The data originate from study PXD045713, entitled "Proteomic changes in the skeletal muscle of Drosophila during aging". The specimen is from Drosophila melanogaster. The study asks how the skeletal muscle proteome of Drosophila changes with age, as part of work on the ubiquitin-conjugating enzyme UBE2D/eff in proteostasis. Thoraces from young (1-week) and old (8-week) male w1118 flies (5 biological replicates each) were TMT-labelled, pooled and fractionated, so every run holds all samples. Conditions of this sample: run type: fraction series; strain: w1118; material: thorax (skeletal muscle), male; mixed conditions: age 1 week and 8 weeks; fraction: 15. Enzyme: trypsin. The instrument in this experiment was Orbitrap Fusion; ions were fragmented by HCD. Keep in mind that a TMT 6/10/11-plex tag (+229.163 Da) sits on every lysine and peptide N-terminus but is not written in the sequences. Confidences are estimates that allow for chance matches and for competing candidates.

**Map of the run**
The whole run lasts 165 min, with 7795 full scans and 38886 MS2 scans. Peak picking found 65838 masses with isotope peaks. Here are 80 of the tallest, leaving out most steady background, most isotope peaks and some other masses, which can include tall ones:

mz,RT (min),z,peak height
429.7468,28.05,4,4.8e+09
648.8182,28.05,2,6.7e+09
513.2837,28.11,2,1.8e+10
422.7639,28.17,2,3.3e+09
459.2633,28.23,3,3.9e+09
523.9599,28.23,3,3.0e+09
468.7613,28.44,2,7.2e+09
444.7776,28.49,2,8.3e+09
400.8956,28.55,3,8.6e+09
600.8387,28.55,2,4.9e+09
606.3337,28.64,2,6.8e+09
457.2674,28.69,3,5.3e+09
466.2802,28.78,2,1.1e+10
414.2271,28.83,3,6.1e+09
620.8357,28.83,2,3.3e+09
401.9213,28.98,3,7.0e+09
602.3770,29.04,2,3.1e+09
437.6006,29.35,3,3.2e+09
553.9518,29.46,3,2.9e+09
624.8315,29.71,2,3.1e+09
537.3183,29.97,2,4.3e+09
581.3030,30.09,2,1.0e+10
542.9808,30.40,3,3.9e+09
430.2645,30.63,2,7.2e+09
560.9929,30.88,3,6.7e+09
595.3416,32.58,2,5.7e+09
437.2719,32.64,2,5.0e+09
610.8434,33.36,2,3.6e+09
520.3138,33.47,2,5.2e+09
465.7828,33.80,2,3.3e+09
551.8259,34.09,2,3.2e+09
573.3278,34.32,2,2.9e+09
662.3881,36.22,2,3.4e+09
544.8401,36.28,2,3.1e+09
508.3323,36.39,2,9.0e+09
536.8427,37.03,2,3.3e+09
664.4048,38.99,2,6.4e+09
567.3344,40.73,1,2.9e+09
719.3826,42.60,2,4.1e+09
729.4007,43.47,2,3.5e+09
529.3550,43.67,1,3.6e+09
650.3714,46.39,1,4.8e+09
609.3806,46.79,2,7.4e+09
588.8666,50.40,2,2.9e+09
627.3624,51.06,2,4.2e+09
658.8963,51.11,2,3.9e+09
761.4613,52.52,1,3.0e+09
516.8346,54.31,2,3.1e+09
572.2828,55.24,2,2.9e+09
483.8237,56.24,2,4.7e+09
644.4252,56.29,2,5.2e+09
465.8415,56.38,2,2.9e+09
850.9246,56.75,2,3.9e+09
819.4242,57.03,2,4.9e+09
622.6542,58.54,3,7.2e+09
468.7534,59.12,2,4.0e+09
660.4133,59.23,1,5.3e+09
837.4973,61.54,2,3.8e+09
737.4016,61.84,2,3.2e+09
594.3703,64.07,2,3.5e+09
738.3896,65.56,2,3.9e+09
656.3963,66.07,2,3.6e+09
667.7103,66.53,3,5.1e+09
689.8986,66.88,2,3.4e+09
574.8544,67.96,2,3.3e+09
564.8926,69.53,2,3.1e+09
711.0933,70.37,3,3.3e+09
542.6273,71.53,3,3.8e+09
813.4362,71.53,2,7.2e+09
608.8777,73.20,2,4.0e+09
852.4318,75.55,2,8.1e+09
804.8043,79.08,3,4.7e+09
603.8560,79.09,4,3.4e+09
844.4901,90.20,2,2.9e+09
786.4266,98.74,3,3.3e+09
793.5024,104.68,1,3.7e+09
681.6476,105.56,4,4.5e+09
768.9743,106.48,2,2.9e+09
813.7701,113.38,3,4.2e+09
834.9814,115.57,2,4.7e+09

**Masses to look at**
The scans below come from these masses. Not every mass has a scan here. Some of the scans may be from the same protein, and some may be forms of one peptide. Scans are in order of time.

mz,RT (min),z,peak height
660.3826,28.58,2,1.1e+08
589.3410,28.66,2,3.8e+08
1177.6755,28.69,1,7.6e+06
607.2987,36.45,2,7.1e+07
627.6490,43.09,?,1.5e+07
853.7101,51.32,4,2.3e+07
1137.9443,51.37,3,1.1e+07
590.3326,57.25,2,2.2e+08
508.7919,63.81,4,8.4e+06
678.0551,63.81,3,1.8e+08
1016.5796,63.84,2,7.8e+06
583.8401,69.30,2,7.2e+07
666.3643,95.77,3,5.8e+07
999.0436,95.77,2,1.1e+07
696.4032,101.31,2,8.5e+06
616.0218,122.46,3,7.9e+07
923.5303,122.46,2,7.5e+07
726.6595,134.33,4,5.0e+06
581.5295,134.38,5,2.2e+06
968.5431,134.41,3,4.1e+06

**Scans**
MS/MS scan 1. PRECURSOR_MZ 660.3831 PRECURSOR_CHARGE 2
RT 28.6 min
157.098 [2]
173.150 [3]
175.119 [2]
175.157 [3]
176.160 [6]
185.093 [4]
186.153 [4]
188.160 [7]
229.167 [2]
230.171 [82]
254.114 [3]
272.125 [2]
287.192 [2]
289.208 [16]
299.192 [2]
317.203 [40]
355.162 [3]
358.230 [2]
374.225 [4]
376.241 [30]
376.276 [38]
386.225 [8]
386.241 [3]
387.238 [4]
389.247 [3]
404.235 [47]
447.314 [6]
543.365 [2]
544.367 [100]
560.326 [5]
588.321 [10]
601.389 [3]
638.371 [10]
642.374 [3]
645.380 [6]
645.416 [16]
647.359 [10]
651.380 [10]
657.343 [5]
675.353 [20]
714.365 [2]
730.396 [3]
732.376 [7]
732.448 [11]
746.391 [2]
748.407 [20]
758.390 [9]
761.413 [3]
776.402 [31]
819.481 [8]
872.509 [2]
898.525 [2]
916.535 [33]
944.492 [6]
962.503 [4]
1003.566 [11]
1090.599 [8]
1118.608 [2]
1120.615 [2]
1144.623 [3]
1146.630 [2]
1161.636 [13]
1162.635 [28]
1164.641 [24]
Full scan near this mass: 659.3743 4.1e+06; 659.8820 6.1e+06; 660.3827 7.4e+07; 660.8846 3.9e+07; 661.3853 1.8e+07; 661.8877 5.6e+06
Potential peptides:
1. SSPSSTPAK (almost certain)
Peak assignments: 157.098 int(SP-CO), 185.093 int(SP), 230.171 cleaved tag, 254.114 int(SPS-H2O), 272.125 int(SPS), 289.208 a1, 317.203 b1, 376.241 a2, 376.276 y1, 386.225 b2-H2O, 404.235 b2, 447.314 y2, 544.367 y3, 560.326 a4, 588.321 b4, 645.416 y4, 647.359 a5, 651.380 prec-H2O++, 657.343 b5-H2O, 675.353 b5, 732.448 y5, 748.407 a6, 758.390 b6-H2O, 776.402 b6, 819.481 y6, 898.525 y7-H2O, 916.535 y7, 944.492 b8, 1003.566 y8

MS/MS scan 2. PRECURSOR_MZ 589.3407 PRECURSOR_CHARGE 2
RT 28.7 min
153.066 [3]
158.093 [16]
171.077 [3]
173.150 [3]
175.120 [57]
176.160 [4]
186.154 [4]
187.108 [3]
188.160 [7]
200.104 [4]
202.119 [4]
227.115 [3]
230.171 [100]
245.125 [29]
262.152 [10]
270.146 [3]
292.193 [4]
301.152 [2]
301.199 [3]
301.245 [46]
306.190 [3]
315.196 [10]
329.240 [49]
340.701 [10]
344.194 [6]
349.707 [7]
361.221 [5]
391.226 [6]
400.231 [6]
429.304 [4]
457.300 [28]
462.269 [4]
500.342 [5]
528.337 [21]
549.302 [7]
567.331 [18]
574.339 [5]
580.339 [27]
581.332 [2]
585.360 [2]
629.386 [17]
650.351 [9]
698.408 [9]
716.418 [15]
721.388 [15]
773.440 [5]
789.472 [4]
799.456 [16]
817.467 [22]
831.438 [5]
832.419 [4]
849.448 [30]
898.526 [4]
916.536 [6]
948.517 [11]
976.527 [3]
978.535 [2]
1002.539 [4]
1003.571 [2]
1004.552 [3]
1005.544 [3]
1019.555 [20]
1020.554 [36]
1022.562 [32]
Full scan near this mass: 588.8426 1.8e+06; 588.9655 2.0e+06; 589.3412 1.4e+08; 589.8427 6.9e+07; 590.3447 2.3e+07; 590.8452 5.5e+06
Potential peptides:
1. VQATSTVSR (almost certain)
Peak assignments: 158.093 y1-NH3, 175.120 y1, 187.108 int(VS), 200.104 int(QA), 230.171 cleaved tag, 245.125 y2-NH3, 262.152 y2, 301.152 int(QAT), 301.245 a1, 329.240 b1, 344.194 y3-NH3, 361.221 y3, 429.304 a2, 457.300 b2, 462.269 y4, 500.342 a3, 528.337 b3, 549.302 y5, 580.339 prec-H2O++, 629.386 b4, 650.351 y6, 698.408 b5-H2O, 716.418 b5, 721.388 y7, 789.472 a6, 799.456 b6-H2O, 817.467 b6, 831.438 y8-H2O, 832.419 y8-NH3, 849.448 y8, 898.526 b7-H2O, 916.536 b7, 1003.571 b8

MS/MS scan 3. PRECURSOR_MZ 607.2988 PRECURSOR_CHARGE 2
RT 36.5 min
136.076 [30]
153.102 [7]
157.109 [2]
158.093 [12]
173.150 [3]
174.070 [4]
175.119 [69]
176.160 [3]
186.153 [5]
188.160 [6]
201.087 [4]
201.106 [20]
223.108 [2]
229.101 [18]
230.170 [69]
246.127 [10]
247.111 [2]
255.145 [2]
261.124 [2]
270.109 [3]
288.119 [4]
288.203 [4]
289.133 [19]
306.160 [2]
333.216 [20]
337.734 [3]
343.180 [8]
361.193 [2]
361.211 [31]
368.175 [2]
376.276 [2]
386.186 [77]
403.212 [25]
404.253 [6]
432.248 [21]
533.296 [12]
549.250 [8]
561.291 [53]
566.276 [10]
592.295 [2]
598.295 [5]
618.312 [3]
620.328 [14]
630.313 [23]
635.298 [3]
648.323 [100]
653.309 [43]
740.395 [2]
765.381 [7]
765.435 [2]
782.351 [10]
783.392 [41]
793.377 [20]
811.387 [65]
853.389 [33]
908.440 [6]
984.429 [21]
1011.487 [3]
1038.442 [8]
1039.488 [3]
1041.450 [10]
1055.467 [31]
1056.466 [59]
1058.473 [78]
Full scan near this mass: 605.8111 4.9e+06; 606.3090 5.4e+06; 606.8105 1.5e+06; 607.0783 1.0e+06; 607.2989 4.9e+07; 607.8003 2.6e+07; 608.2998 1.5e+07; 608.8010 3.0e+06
Potential peptides:
1. MAESYPMR (almost certain)
Peak assignments: 136.076 imm Y, 157.109 y1-H2O, 158.093 y1-NH3, 175.119 y1, 201.087 int(AE), 201.106 int(PM-CO), 229.101 int(PM), 230.170 cleaved tag, 261.124 int(YP), 270.109 int(AES-H2O), 288.119 int(AES), 289.133 y2-NH3, 306.160 y2, 333.216 a1, 361.211 b1, 386.186 y3-NH3, 403.212 y3, 404.253 a2, 432.248 b2, 533.296 a3, 549.250 y4-NH3, 561.291 b3, 566.276 y4, 598.295 prec-H2O++, 620.328 a4, 630.313 b4-H2O, 635.298 y5-H2O, 648.323 b4, 653.309 y5, 782.351 y6, 783.392 a5, 793.377 b5-H2O, 811.387 b5, 853.389 y7, 908.440 b6, 1011.487 a7, 1039.488 b7

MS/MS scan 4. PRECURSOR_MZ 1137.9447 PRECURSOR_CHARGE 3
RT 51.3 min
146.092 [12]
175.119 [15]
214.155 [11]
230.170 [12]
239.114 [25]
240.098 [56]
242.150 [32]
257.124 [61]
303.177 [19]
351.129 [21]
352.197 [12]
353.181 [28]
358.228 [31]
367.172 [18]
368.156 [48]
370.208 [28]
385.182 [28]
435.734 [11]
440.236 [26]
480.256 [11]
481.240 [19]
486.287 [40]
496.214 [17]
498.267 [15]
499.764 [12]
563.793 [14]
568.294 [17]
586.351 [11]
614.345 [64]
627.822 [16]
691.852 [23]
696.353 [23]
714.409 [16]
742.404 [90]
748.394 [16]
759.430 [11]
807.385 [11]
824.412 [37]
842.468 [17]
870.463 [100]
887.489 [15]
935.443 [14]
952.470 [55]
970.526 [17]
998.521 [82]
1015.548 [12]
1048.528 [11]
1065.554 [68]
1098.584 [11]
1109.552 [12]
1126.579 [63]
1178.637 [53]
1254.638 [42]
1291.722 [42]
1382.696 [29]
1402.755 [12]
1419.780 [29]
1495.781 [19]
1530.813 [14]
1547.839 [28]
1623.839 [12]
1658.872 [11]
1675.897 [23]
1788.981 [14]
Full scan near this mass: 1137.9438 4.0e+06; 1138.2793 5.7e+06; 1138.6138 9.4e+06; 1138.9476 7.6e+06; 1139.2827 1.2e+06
Potential peptides:
1. QQQQQQQQQLQLQQQLLLQQQQHQR (almost certain)
Peak assignments: 175.119 y1, 214.155 int(QL-CO), 230.170 cleaved tag, 242.150 int(QL), 257.124 int(QQ), 303.177 y2, 358.228 b1, 370.208 int(QQL), 385.182 int(QQQ), 440.236 y3, 486.287 b2, 498.267 int(QQQL), 568.294 y4, 586.351 a3, 614.345 b3, 696.353 y5, 714.409 a4, 742.404 b4, 807.385 y6-NH3, 824.412 y6, 842.468 a5, 870.463 b5, 935.443 y7-NH3, 952.470 y7, 970.526 a6, 998.521 b6, 1048.528 y8-NH3, 1065.554 y8, 1098.584 a7, 1109.552 b7-NH3, 1126.579 b7, 1178.637 y9, 1254.638 b8, 1291.722 y10, 1382.696 b9, 1402.755 y11-NH3, 1419.780 y11, 1495.781 b10, 1530.813 y12-NH3, 1547.839 y12, 1623.839 b11, 1658.872 y13-NH3, 1675.897 y13, 1788.981 y14

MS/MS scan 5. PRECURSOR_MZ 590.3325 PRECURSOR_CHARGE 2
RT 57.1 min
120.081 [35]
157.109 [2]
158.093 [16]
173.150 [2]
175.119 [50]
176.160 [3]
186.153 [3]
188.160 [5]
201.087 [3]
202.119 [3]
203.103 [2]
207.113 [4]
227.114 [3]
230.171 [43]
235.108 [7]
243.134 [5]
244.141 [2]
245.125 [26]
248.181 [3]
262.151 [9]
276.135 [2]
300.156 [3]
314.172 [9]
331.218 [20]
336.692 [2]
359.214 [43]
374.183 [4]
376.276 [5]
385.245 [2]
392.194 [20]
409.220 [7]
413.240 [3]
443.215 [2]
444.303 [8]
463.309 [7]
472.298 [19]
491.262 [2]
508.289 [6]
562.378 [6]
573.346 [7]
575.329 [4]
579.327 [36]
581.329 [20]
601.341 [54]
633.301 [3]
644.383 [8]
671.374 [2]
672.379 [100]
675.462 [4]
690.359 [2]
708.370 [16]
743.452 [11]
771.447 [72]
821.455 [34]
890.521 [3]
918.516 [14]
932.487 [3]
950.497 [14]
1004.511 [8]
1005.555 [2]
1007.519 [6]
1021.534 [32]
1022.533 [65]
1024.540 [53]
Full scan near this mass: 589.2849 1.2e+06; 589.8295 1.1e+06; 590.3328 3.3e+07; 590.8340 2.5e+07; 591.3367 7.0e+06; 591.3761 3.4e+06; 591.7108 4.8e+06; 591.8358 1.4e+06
Potential peptides:
1. EIEAVFSR (almost certain)
Peak assignments: 120.081 imm F, 157.109 y1-H2O, 158.093 y1-NH3, 175.119 y1, 201.087 int(EA), 207.113 int(FS-CO), 230.171 cleaved tag, 235.108 int(FS), 243.134 int(IE), 244.141 y2-H2O, 245.125 y2-NH3, 262.151 y2, 300.156 int(EAV), 314.172 int(IEA), 331.218 a1, 359.214 b1, 392.194 y3-NH3, 409.220 y3, 413.240 int(IEAV), 444.303 a2, 472.298 b2, 491.262 y4-NH3, 508.289 y4, 573.346 a3, 579.327 y5, 581.329 prec-H2O++, 601.341 b3, 644.383 a4, 672.379 b4, 690.359 y6-H2O, 708.370 y6, 743.452 a5, 771.447 b5, 821.455 y7, 890.521 a6, 918.516 b6, 1005.555 b7

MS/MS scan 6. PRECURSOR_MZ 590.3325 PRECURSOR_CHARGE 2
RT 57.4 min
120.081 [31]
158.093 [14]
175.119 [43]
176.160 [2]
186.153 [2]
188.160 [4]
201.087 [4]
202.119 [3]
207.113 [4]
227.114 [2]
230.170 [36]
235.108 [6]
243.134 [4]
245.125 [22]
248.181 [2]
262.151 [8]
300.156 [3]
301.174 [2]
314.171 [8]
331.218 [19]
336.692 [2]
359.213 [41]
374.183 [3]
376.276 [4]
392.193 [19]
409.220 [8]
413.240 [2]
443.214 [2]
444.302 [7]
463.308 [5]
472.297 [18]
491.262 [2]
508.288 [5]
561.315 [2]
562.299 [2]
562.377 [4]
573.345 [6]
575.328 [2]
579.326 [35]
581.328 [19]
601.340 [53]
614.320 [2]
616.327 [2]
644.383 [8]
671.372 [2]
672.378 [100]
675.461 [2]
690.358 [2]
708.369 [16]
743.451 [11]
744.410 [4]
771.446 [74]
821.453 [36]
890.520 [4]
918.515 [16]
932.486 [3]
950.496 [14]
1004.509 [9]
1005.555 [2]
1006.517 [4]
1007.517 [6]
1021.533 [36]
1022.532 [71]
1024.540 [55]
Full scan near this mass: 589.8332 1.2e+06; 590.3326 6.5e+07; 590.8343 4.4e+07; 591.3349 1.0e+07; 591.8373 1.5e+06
The same precursor as scan 5 and at about the same time. Recurring here: scan 5's b7, y1, y2, y3, y4, y5, y6 and y7.
Potential peptides:
1. EIEAVFSR (almost certain)
Peak assignments: 120.081 imm F, 158.093 y1-NH3, 175.119 y1, 201.087 int(EA), 207.113 int(FS-CO), 230.170 cleaved tag, 235.108 int(FS), 243.134 int(IE), 245.125 y2-NH3, 262.151 y2, 300.156 int(EAV), 314.171 int(IEA), 331.218 a1, 359.213 b1, 392.193 y3-NH3, 409.220 y3, 413.240 int(IEAV), 444.302 a2, 472.297 b2, 491.262 y4-NH3, 508.288 y4, 561.315 y5-H2O, 562.299 y5-NH3, 573.345 a3, 579.326 y5, 581.328 prec-H2O++, 601.340 b3, 644.383 a4, 672.378 b4, 690.358 y6-H2O, 708.369 y6, 743.451 a5, 771.446 b5, 821.453 y7, 890.520 a6, 918.515 b6, 1005.555 b7

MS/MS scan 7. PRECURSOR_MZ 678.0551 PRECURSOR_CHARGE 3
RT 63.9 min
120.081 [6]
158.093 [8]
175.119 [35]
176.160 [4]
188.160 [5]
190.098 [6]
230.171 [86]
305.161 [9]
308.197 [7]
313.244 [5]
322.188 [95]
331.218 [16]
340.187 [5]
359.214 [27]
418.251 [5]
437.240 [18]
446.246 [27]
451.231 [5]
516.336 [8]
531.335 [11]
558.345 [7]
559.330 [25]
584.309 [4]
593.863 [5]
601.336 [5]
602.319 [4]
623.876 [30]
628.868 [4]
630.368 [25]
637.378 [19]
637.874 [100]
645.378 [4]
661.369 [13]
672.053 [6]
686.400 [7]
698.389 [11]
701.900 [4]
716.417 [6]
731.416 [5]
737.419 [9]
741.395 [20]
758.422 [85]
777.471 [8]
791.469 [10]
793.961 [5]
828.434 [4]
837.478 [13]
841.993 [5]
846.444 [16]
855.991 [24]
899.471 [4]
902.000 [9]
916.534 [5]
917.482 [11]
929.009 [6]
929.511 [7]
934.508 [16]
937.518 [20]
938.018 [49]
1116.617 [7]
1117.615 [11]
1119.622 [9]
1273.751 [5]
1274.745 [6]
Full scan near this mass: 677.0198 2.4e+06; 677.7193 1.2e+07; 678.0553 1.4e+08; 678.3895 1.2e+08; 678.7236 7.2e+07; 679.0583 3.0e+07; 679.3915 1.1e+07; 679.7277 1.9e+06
Potential peptides:
1. ESIAESAKPPIEFR (almost certain)
Peak assignments: 120.081 imm F, 158.093 y1-NH3, 175.119 y1, 230.171 cleaved tag, 305.161 y2-NH3, 308.197 int(PPI), 322.188 y2, 331.218 a1, 340.187 int(PIE), 359.214 b1, 418.251 a2, 437.240 int(PPIE), 446.246 b2, 451.231 y3, 516.336 int(SAK), 531.335 a3, 558.345 y7++, 559.330 b3, 584.309 int(PPIEF), 593.863 y8++, 628.868 b8-H2O++, 630.368 b4, 637.378 y9++, 637.874 b8++, 645.378 int(ESAK), 661.369 y5, 672.053 prec-H2O+++, 686.400 b9++, 701.900 y10++, 737.419 y11++, 741.395 b5-H2O, 758.422 y6, 791.469 b11++, 793.961 y12++, 828.434 b6-H2O, 837.478 y13++, 846.444 b6, 855.991 b12++, 899.471 b7-H2O, 917.482 b7, 1273.751 y9, 1274.745 b8

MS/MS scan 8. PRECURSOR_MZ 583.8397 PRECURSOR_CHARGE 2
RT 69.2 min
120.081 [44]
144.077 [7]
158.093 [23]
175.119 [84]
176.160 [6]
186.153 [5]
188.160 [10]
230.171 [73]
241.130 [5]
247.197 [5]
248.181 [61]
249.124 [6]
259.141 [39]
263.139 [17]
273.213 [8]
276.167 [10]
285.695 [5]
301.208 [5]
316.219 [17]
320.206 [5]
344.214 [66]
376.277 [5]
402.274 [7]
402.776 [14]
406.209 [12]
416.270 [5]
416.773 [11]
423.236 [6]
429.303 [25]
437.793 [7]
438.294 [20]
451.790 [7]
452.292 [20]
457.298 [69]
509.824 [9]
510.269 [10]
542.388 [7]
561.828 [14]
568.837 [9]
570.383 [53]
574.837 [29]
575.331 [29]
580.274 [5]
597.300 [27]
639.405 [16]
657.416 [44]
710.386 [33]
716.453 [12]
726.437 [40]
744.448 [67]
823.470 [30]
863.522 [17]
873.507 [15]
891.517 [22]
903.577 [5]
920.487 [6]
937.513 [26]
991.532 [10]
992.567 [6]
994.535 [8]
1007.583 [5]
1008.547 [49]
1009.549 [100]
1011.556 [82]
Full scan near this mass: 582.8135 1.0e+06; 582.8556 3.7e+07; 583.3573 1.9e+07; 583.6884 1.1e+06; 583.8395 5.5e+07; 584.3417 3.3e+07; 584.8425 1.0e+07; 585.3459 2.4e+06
Potential peptides:
1. NLLSSFTR (almost certain)
Peak assignments: 120.081 imm F, 158.093 y1-NH3, 175.119 y1, 230.171 cleaved tag, 249.124 int(FT), 259.141 y2-NH3, 276.167 y2, 316.219 a1, 344.214 b1, 406.209 y3-NH3, 423.236 y3, 429.303 a2, 457.298 b2, 510.269 y4, 542.388 a3, 570.383 b3, 574.837 prec-H2O++, 575.331 prec-NH3++, 580.274 y5-NH3, 597.300 y5, 639.405 b4-H2O, 657.416 b4, 710.386 y6, 716.453 a5, 726.437 b5-H2O, 744.448 b5, 823.470 y7, 863.522 a6, 873.507 b6-H2O, 891.517 b6, 992.567 b7

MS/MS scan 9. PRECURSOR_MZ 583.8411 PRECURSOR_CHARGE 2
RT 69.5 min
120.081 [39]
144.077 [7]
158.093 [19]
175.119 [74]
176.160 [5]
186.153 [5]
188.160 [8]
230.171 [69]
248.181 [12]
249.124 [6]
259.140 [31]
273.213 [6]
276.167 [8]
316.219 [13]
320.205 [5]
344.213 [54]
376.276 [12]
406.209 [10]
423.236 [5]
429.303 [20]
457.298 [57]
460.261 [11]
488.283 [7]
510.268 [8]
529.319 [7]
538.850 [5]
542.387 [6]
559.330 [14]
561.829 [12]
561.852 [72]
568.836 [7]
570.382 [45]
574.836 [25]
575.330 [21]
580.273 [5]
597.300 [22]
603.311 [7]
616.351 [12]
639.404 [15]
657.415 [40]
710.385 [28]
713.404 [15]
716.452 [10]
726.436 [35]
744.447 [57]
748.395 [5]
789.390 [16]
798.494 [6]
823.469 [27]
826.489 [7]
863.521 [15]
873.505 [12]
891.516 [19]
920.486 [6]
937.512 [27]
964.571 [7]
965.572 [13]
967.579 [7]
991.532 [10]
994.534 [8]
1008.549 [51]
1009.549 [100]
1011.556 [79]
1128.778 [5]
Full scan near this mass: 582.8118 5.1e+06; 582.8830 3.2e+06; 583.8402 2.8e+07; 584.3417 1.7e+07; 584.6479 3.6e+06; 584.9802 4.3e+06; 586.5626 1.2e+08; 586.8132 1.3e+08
The same precursor as scan 8 and at about the same time. Shared peaks include scan 8's b6, y1, y2, y3, y4, y5, y6 and y7.
Potential peptides:
1. NLLSSFTR (almost certain)
Peak assignments: 120.081 imm F, 158.093 y1-NH3, 175.119 y1, 230.171 cleaved tag, 249.124 int(FT), 259.140 y2-NH3, 276.167 y2, 316.219 a1, 344.213 b1, 406.209 y3-NH3, 423.236 y3, 429.303 a2, 457.298 b2, 510.268 y4, 542.387 a3, 570.382 b3, 574.836 prec-H2O++, 575.330 prec-NH3++, 580.273 y5-NH3, 597.300 y5, 639.404 b4-H2O, 657.415 b4, 710.385 y6, 716.452 a5, 726.436 b5-H2O, 744.447 b5, 823.469 y7, 863.521 a6, 873.505 b6-H2O, 891.516 b6

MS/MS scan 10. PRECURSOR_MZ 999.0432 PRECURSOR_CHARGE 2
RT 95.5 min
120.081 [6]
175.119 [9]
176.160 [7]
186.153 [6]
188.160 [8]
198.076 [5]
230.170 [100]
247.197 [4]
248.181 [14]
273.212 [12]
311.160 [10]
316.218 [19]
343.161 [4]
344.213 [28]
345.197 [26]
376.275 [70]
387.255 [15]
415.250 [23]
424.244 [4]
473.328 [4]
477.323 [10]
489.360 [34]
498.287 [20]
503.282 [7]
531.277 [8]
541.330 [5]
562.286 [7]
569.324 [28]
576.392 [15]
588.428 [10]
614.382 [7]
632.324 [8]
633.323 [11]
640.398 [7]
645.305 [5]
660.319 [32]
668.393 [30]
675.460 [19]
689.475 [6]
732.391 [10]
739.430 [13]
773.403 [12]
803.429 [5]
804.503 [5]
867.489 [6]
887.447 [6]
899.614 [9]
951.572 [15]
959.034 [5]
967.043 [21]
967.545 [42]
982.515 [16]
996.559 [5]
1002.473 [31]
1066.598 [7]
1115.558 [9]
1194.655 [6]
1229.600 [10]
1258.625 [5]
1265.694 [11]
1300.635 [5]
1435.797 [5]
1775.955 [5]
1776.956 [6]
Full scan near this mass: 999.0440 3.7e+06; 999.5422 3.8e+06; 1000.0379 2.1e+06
Potential peptides:
1. NAM[Oxidation]AVAQDFESVIK (almost certain)
Peak assignments: 120.081 imm F, 230.170 cleaved tag, 316.218 a1, 344.213 b1, 376.275 y1, 387.255 a2, 415.250 b2, 489.360 y2, 498.287 b3-CH4SO, 562.286 b3, 569.324 b4-CH4SO, 588.428 y3, 633.323 b4, 668.393 b5-CH4SO, 675.460 y4, 732.391 b5, 739.430 b6-CH4SO, 803.429 b6, 804.503 y5, 867.489 b7-CH4SO, 951.572 y6, 967.043 prec-CH4SO++, 967.545 prec-CH4SO++ 13C, 982.515 b8-CH4SO, 1066.598 y7, 1194.655 y8, 1258.625 b10-CH4SO, 1265.694 y9, 1435.797 y11

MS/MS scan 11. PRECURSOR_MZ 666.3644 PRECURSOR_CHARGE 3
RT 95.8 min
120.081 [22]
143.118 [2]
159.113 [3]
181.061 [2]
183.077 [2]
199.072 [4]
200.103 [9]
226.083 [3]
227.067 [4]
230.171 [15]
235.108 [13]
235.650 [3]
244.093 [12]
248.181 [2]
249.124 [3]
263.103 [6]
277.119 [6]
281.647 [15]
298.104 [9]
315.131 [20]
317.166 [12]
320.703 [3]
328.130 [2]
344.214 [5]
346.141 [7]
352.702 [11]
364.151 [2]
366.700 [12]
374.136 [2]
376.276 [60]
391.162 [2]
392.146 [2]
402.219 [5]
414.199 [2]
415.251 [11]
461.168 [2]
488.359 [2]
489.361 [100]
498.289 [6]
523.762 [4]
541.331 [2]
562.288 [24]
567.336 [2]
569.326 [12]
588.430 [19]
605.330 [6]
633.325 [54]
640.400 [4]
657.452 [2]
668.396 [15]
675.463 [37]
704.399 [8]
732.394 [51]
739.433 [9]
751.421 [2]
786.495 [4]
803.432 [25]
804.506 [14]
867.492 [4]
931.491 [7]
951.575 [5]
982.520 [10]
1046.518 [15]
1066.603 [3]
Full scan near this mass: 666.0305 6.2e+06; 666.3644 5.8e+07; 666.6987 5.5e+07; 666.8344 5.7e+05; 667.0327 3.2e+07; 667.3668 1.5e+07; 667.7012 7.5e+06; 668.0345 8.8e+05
The same neutral mass as scan 10, in a different charge state and at about the same time. Recurring here: that scan's b6, y1, y2, y3, y4, y5, y6 and y7.
Potential peptides:
1. NAM[Oxidation]AVAQDFESVIK (almost certain)
Peak assignments: 120.081 imm F, 200.103 int(AQ), 230.171 cleaved tag, 235.108 int(DF-CO), 244.093 int(QD), 249.124 int(FE-CO), 263.103 int(DF), 277.119 int(FE), 315.131 int(AQD), 344.214 b1, 346.141 int(FES-H2O), 364.151 int(FES), 374.136 int(DFE-H2O), 376.276 y1, 391.162 int(QDF), 392.146 int(DFE), 414.199 int(VAQD), 415.251 b2, 489.361 y2, 498.289 b3-CH4SO, 562.288 b3, 569.326 b4-CH4SO, 588.430 y3, 605.330 a4, 633.325 b4, 657.452 y4-H2O, 668.396 b5-CH4SO, 675.463 y4, 704.399 a5, 732.394 b5, 739.433 b6-CH4SO, 786.495 y5-H2O, 803.432 b6, 804.506 y5, 867.492 b7-CH4SO, 931.491 b7, 951.575 y6, 982.520 b8-CH4SO, 1046.518 b8, 1066.603 y7

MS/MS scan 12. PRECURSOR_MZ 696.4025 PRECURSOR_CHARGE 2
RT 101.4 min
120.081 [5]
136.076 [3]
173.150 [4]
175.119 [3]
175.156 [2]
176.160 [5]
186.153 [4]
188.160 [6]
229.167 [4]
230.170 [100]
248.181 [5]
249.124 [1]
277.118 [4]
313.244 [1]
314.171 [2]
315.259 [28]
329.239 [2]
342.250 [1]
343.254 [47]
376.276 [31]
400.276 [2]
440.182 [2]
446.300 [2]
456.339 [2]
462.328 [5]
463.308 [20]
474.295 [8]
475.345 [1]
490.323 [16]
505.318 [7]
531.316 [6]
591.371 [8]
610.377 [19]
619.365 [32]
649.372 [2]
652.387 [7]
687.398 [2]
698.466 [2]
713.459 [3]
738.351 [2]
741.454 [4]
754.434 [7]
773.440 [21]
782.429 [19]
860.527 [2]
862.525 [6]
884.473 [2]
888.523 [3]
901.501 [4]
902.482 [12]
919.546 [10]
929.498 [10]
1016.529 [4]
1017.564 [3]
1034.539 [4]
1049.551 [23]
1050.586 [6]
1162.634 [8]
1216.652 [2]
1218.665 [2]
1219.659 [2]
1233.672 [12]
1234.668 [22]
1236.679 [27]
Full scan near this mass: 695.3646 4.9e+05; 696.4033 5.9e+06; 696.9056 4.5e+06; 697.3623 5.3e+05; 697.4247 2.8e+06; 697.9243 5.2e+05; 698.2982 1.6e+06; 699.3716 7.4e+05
Potential peptides:
1. LFEYFSK (almost certain)
Peak assignments: 120.081 imm F, 136.076 imm Y, 230.170 cleaved tag, 249.124 int(FE-CO), 277.118 int(FE), 315.259 a1, 343.254 b1, 376.276 y1, 440.182 int(FEY), 462.328 a2, 463.308 y2, 490.323 b2, 591.371 a3, 610.377 y3, 619.365 b3, 687.398 prec-H2O++, 754.434 a4, 773.440 y4, 782.429 b4, 884.473 y5-H2O, 901.501 a5, 902.482 y5, 929.498 b5, 1016.529 b6, 1049.551 y6
Another precursor seems to contribute: LMGPLFEK, charge 2, m/z 696.92; its peaks: 474.295 b2, 505.318 y2, 531.316 b3, 652.387 y3, 741.454 b5, 862.525 y5, 888.523 b6, 919.546 y6, 1017.564 b7, 1050.586 y7

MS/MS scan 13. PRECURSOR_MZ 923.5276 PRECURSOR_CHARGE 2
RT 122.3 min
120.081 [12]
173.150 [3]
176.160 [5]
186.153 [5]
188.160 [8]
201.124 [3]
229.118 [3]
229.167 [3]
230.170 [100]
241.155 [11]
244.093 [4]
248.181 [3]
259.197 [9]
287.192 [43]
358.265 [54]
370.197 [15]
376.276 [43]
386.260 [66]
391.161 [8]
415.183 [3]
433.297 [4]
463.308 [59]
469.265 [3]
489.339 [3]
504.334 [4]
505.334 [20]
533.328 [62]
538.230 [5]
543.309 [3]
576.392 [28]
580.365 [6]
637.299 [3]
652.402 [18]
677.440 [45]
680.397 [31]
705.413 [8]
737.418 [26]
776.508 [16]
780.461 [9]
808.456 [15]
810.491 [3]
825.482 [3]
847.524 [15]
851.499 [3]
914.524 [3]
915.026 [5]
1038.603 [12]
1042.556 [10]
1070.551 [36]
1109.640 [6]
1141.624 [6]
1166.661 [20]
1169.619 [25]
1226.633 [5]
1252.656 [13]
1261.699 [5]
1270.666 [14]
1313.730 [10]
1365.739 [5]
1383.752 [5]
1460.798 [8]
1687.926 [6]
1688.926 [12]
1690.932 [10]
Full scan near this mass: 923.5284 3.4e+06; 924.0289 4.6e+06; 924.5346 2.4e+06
Potential peptides:
1. GVFFGADFVTISK (almost certain)
Peak assignments: 120.081 imm F, 201.124 int(VT), 230.170 cleaved tag, 244.093 int(GAD), 259.197 a1, 287.192 b1, 358.265 a2, 376.276 y1, 386.260 b2, 391.161 int(FGAD), 463.308 y2, 505.334 a3, 533.328 b3, 576.392 y3, 652.402 a4, 677.440 y4, 680.397 b4, 737.418 b5, 776.508 y5, 780.461 a6, 808.456 b6, 914.524 prec-H2O++, 915.026 prec-H2O++ 13C, 1038.603 y7, 1042.556 a8, 1070.551 b8, 1109.640 y8, 1141.624 a9, 1166.661 y9, 1169.619 b9, 1252.656 b10-H2O, 1270.666 b10, 1313.730 y10, 1365.739 b11-H2O, 1383.752 b11, 1460.798 y11

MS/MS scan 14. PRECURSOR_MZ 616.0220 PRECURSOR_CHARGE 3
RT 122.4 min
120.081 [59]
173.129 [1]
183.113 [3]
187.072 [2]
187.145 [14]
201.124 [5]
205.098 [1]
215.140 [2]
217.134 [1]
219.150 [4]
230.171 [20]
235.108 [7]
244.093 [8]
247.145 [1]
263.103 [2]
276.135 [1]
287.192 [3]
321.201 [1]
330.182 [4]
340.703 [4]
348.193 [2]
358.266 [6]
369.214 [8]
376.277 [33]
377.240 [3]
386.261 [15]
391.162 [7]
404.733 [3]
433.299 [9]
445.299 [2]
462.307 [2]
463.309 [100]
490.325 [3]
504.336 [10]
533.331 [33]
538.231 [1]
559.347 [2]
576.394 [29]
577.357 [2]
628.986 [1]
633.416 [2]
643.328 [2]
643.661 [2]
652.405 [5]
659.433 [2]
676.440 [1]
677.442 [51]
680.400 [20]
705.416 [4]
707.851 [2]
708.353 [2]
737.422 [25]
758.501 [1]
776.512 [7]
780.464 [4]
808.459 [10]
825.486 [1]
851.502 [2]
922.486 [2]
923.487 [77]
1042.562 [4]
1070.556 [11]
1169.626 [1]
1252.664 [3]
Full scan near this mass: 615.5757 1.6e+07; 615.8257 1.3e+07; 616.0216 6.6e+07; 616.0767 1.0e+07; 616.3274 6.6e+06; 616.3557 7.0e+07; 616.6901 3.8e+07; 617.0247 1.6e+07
The same neutral mass as scan 13, at another charge and at about the same time. The peaks in common include scan 13's b6, b8, b9, y1, y2, y3, y4 and y5.
Potential peptides:
1. GVFFGADFVTISK (almost certain)
Peak assignments: 120.081 imm F, 173.129 int(VT-CO), 183.113 int(VT-H2O), 187.072 int(AD), 187.145 int(TI-CO), 201.124 int(VT), 205.098 int(FG), 215.140 int(TI), 219.150 int(VF-CO), 230.171 cleaved tag, 235.108 int(DF-CO), 244.093 int(GAD), 247.145 int(VF), 263.103 int(DF), 276.135 int(FGA), 287.192 b1, 330.182 int(FVT-H2O), 348.193 int(FVT), 358.266 a2, 376.277 y1, 386.261 b2, 391.162 int(FGAD), 445.299 y2-H2O, 463.309 y2, 533.331 b3, 576.394 y3, 652.405 a4, 659.433 y4-H2O, 677.442 y4, 680.400 b4, 737.422 b5, 758.501 y5-H2O, 776.512 y5, 780.464 a6, 808.459 b6, 923.487 b7, 1042.562 a8, 1070.556 b8, 1169.626 b9, 1252.664 b10-H2O

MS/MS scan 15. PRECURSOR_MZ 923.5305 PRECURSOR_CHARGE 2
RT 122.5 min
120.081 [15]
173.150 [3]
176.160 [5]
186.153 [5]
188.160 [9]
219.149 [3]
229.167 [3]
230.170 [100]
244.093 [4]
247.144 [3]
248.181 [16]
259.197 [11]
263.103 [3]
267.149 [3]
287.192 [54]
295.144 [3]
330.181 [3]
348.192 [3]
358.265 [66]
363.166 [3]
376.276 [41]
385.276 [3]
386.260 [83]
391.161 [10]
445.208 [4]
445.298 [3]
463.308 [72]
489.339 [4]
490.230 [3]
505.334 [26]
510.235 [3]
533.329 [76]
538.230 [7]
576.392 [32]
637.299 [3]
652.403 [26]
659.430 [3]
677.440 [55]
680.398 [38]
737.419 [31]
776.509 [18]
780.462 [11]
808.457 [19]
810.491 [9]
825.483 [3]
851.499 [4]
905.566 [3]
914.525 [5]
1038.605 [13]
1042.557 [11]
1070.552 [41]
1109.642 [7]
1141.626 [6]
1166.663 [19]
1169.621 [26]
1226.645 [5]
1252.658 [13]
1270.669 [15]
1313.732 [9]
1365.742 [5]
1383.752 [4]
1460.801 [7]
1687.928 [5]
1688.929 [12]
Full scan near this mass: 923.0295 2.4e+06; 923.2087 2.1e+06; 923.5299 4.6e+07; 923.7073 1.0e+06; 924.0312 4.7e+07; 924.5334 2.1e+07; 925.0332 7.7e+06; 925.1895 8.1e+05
Same neutral mass as scan 14, in a different charge state and at about the same time. The peaks in common include that scan's b6, b8, b9, y1, y2, y3, y4 and y5.
Potential peptides:
1. GVFFGADFVTISK (almost certain)
Peak assignments: 120.081 imm F, 219.149 int(VF-CO), 230.170 cleaved tag, 244.093 int(GAD), 247.144 int(VF), 259.197 a1, 263.103 int(DF), 267.149 int(FF-CO), 287.192 b1, 295.144 int(FF), 330.181 int(FVT-H2O), 348.192 int(FVT), 358.265 a2, 376.276 y1, 386.260 b2, 391.161 int(FGAD), 445.298 y2-H2O, 463.308 y2, 505.334 a3, 533.329 b3, 576.392 y3, 652.403 a4, 659.430 y4-H2O, 677.440 y4, 680.398 b4, 737.419 b5, 776.509 y5, 780.462 a6, 808.457 b6, 905.566 y6-H2O, 914.525 prec-H2O++, 1038.605 y7, 1042.557 a8, 1070.552 b8, 1109.642 y8, 1141.626 a9, 1166.663 y9, 1169.621 b9, 1252.658 b10-H2O, 1270.669 b10, 1313.732 y10, 1365.742 b11-H2O, 1383.752 b11, 1460.801 y11

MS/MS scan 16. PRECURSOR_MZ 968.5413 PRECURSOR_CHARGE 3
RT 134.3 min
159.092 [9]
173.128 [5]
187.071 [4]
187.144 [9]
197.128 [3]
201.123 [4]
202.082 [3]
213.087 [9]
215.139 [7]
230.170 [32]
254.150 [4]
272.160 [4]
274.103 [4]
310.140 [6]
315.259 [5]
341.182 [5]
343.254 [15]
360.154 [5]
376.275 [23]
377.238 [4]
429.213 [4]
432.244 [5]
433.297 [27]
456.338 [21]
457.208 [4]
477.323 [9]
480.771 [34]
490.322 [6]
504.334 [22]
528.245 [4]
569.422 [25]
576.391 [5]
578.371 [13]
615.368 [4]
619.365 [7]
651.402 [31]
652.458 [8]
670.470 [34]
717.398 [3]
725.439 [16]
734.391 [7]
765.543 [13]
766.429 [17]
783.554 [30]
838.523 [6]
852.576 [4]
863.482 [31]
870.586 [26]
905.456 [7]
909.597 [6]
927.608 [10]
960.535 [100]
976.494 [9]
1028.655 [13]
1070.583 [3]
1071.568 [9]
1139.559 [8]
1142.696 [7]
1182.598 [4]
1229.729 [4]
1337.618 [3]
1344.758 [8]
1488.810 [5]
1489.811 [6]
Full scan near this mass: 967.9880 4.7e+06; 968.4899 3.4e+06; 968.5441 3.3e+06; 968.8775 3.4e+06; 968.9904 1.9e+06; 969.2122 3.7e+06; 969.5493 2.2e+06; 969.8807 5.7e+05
Potential peptides:
1. LILTLSGTNSDSGLTLQPPDFAGK (almost certain)
Peak assignments: 173.128 int(LS-CO), 187.144 int(LT-CO), 197.128 int(LT-H2O), 201.123 int(LS), 202.082 int(NS), 213.087 int(PD), 215.139 int(LT), 230.170 cleaved tag, 254.150 int(GLT-H2O), 272.160 int(GLT), 310.140 int(PPD), 315.259 a1, 343.254 b1, 360.154 int(PDF), 376.275 y1, 432.244 y6++, 433.297 y2, 456.338 b2, 457.208 int(PPDF), 480.771 y7++, 504.334 y3, 528.245 int(PPDFA), 569.422 b3, 651.402 y4, 652.458 b4-H2O, 670.470 b4, 765.543 b5-H2O, 766.429 y5, 783.554 b5, 852.576 b6-H2O, 863.482 y6, 870.586 b6, 909.597 b7-H2O, 927.608 b7, 960.535 y7, 1028.655 b8, 1070.583 y8-H2O, 1071.568 y8-NH3, 1142.696 b9, 1229.729 b10, 1344.758 b11, 1488.810 b13, 1489.811 b13 13C

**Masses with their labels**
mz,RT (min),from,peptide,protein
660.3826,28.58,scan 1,SSPSSTPAK,futsch
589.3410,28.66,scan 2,VQATSTVSR,futsch
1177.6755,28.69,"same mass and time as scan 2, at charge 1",VQATSTVSR,futsch
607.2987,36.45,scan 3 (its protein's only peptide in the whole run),MAESYPMR,"Uncharacterized protein, isoform A (E1JGK8) (rests on one peptide)"
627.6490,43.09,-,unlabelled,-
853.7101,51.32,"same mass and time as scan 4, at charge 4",QQQQQQQQQLQLQQQLLLQQQQHQR,nec
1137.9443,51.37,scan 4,QQQQQQQQQLQLQQQLLLQQQQHQR,nec
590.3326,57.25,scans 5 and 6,EIEAVFSR,futsch
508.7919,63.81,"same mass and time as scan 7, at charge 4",ESIAESAKPPIEFR,futsch
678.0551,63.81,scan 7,ESIAESAKPPIEFR,futsch
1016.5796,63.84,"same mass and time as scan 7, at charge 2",ESIAESAKPPIEFR,futsch
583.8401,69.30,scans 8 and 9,NLLSSFTR,futsch
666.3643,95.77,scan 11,NAM[Oxidation]AVAQDFESVIK,nec
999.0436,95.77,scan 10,NAM[Oxidation]AVAQDFESVIK,nec
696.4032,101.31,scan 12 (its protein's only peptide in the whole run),LFEYFSK,RH02355p (Q6NNE1) (rests on one peptide)
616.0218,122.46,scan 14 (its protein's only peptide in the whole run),GVFFGADFVTISK,CG32500 (rests on one peptide)
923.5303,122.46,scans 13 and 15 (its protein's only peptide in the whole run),GVFFGADFVTISK,CG32500 (rests on one peptide)
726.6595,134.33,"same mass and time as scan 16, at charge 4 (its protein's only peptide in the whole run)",LILTLSGTNSDSGLTLQPPDFAGK,Dip-C (rests on one peptide)
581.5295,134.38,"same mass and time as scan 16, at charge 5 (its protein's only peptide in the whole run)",LILTLSGTNSDSGLTLQPPDFAGK,Dip-C (rests on one peptide)
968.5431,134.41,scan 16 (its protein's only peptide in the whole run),LILTLSGTNSDSGLTLQPPDFAGK,Dip-C (rests on one peptide)

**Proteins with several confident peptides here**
- Scans 1, 2, 5, 6, 7, 8 and 9: 5 peptides of Microtubule-associated protein futsch (futsch, Q9W596). These scans cover residues 205-212, 823-831, 851-859, 981-988 and 1694-1707 of its 5495 residues.
- Scans 4, 10 and 11: 2 peptides of Serpin, putative (nec, Q9U5W7). These scans cover residues 31-55 and 162-175 of its 476 residues.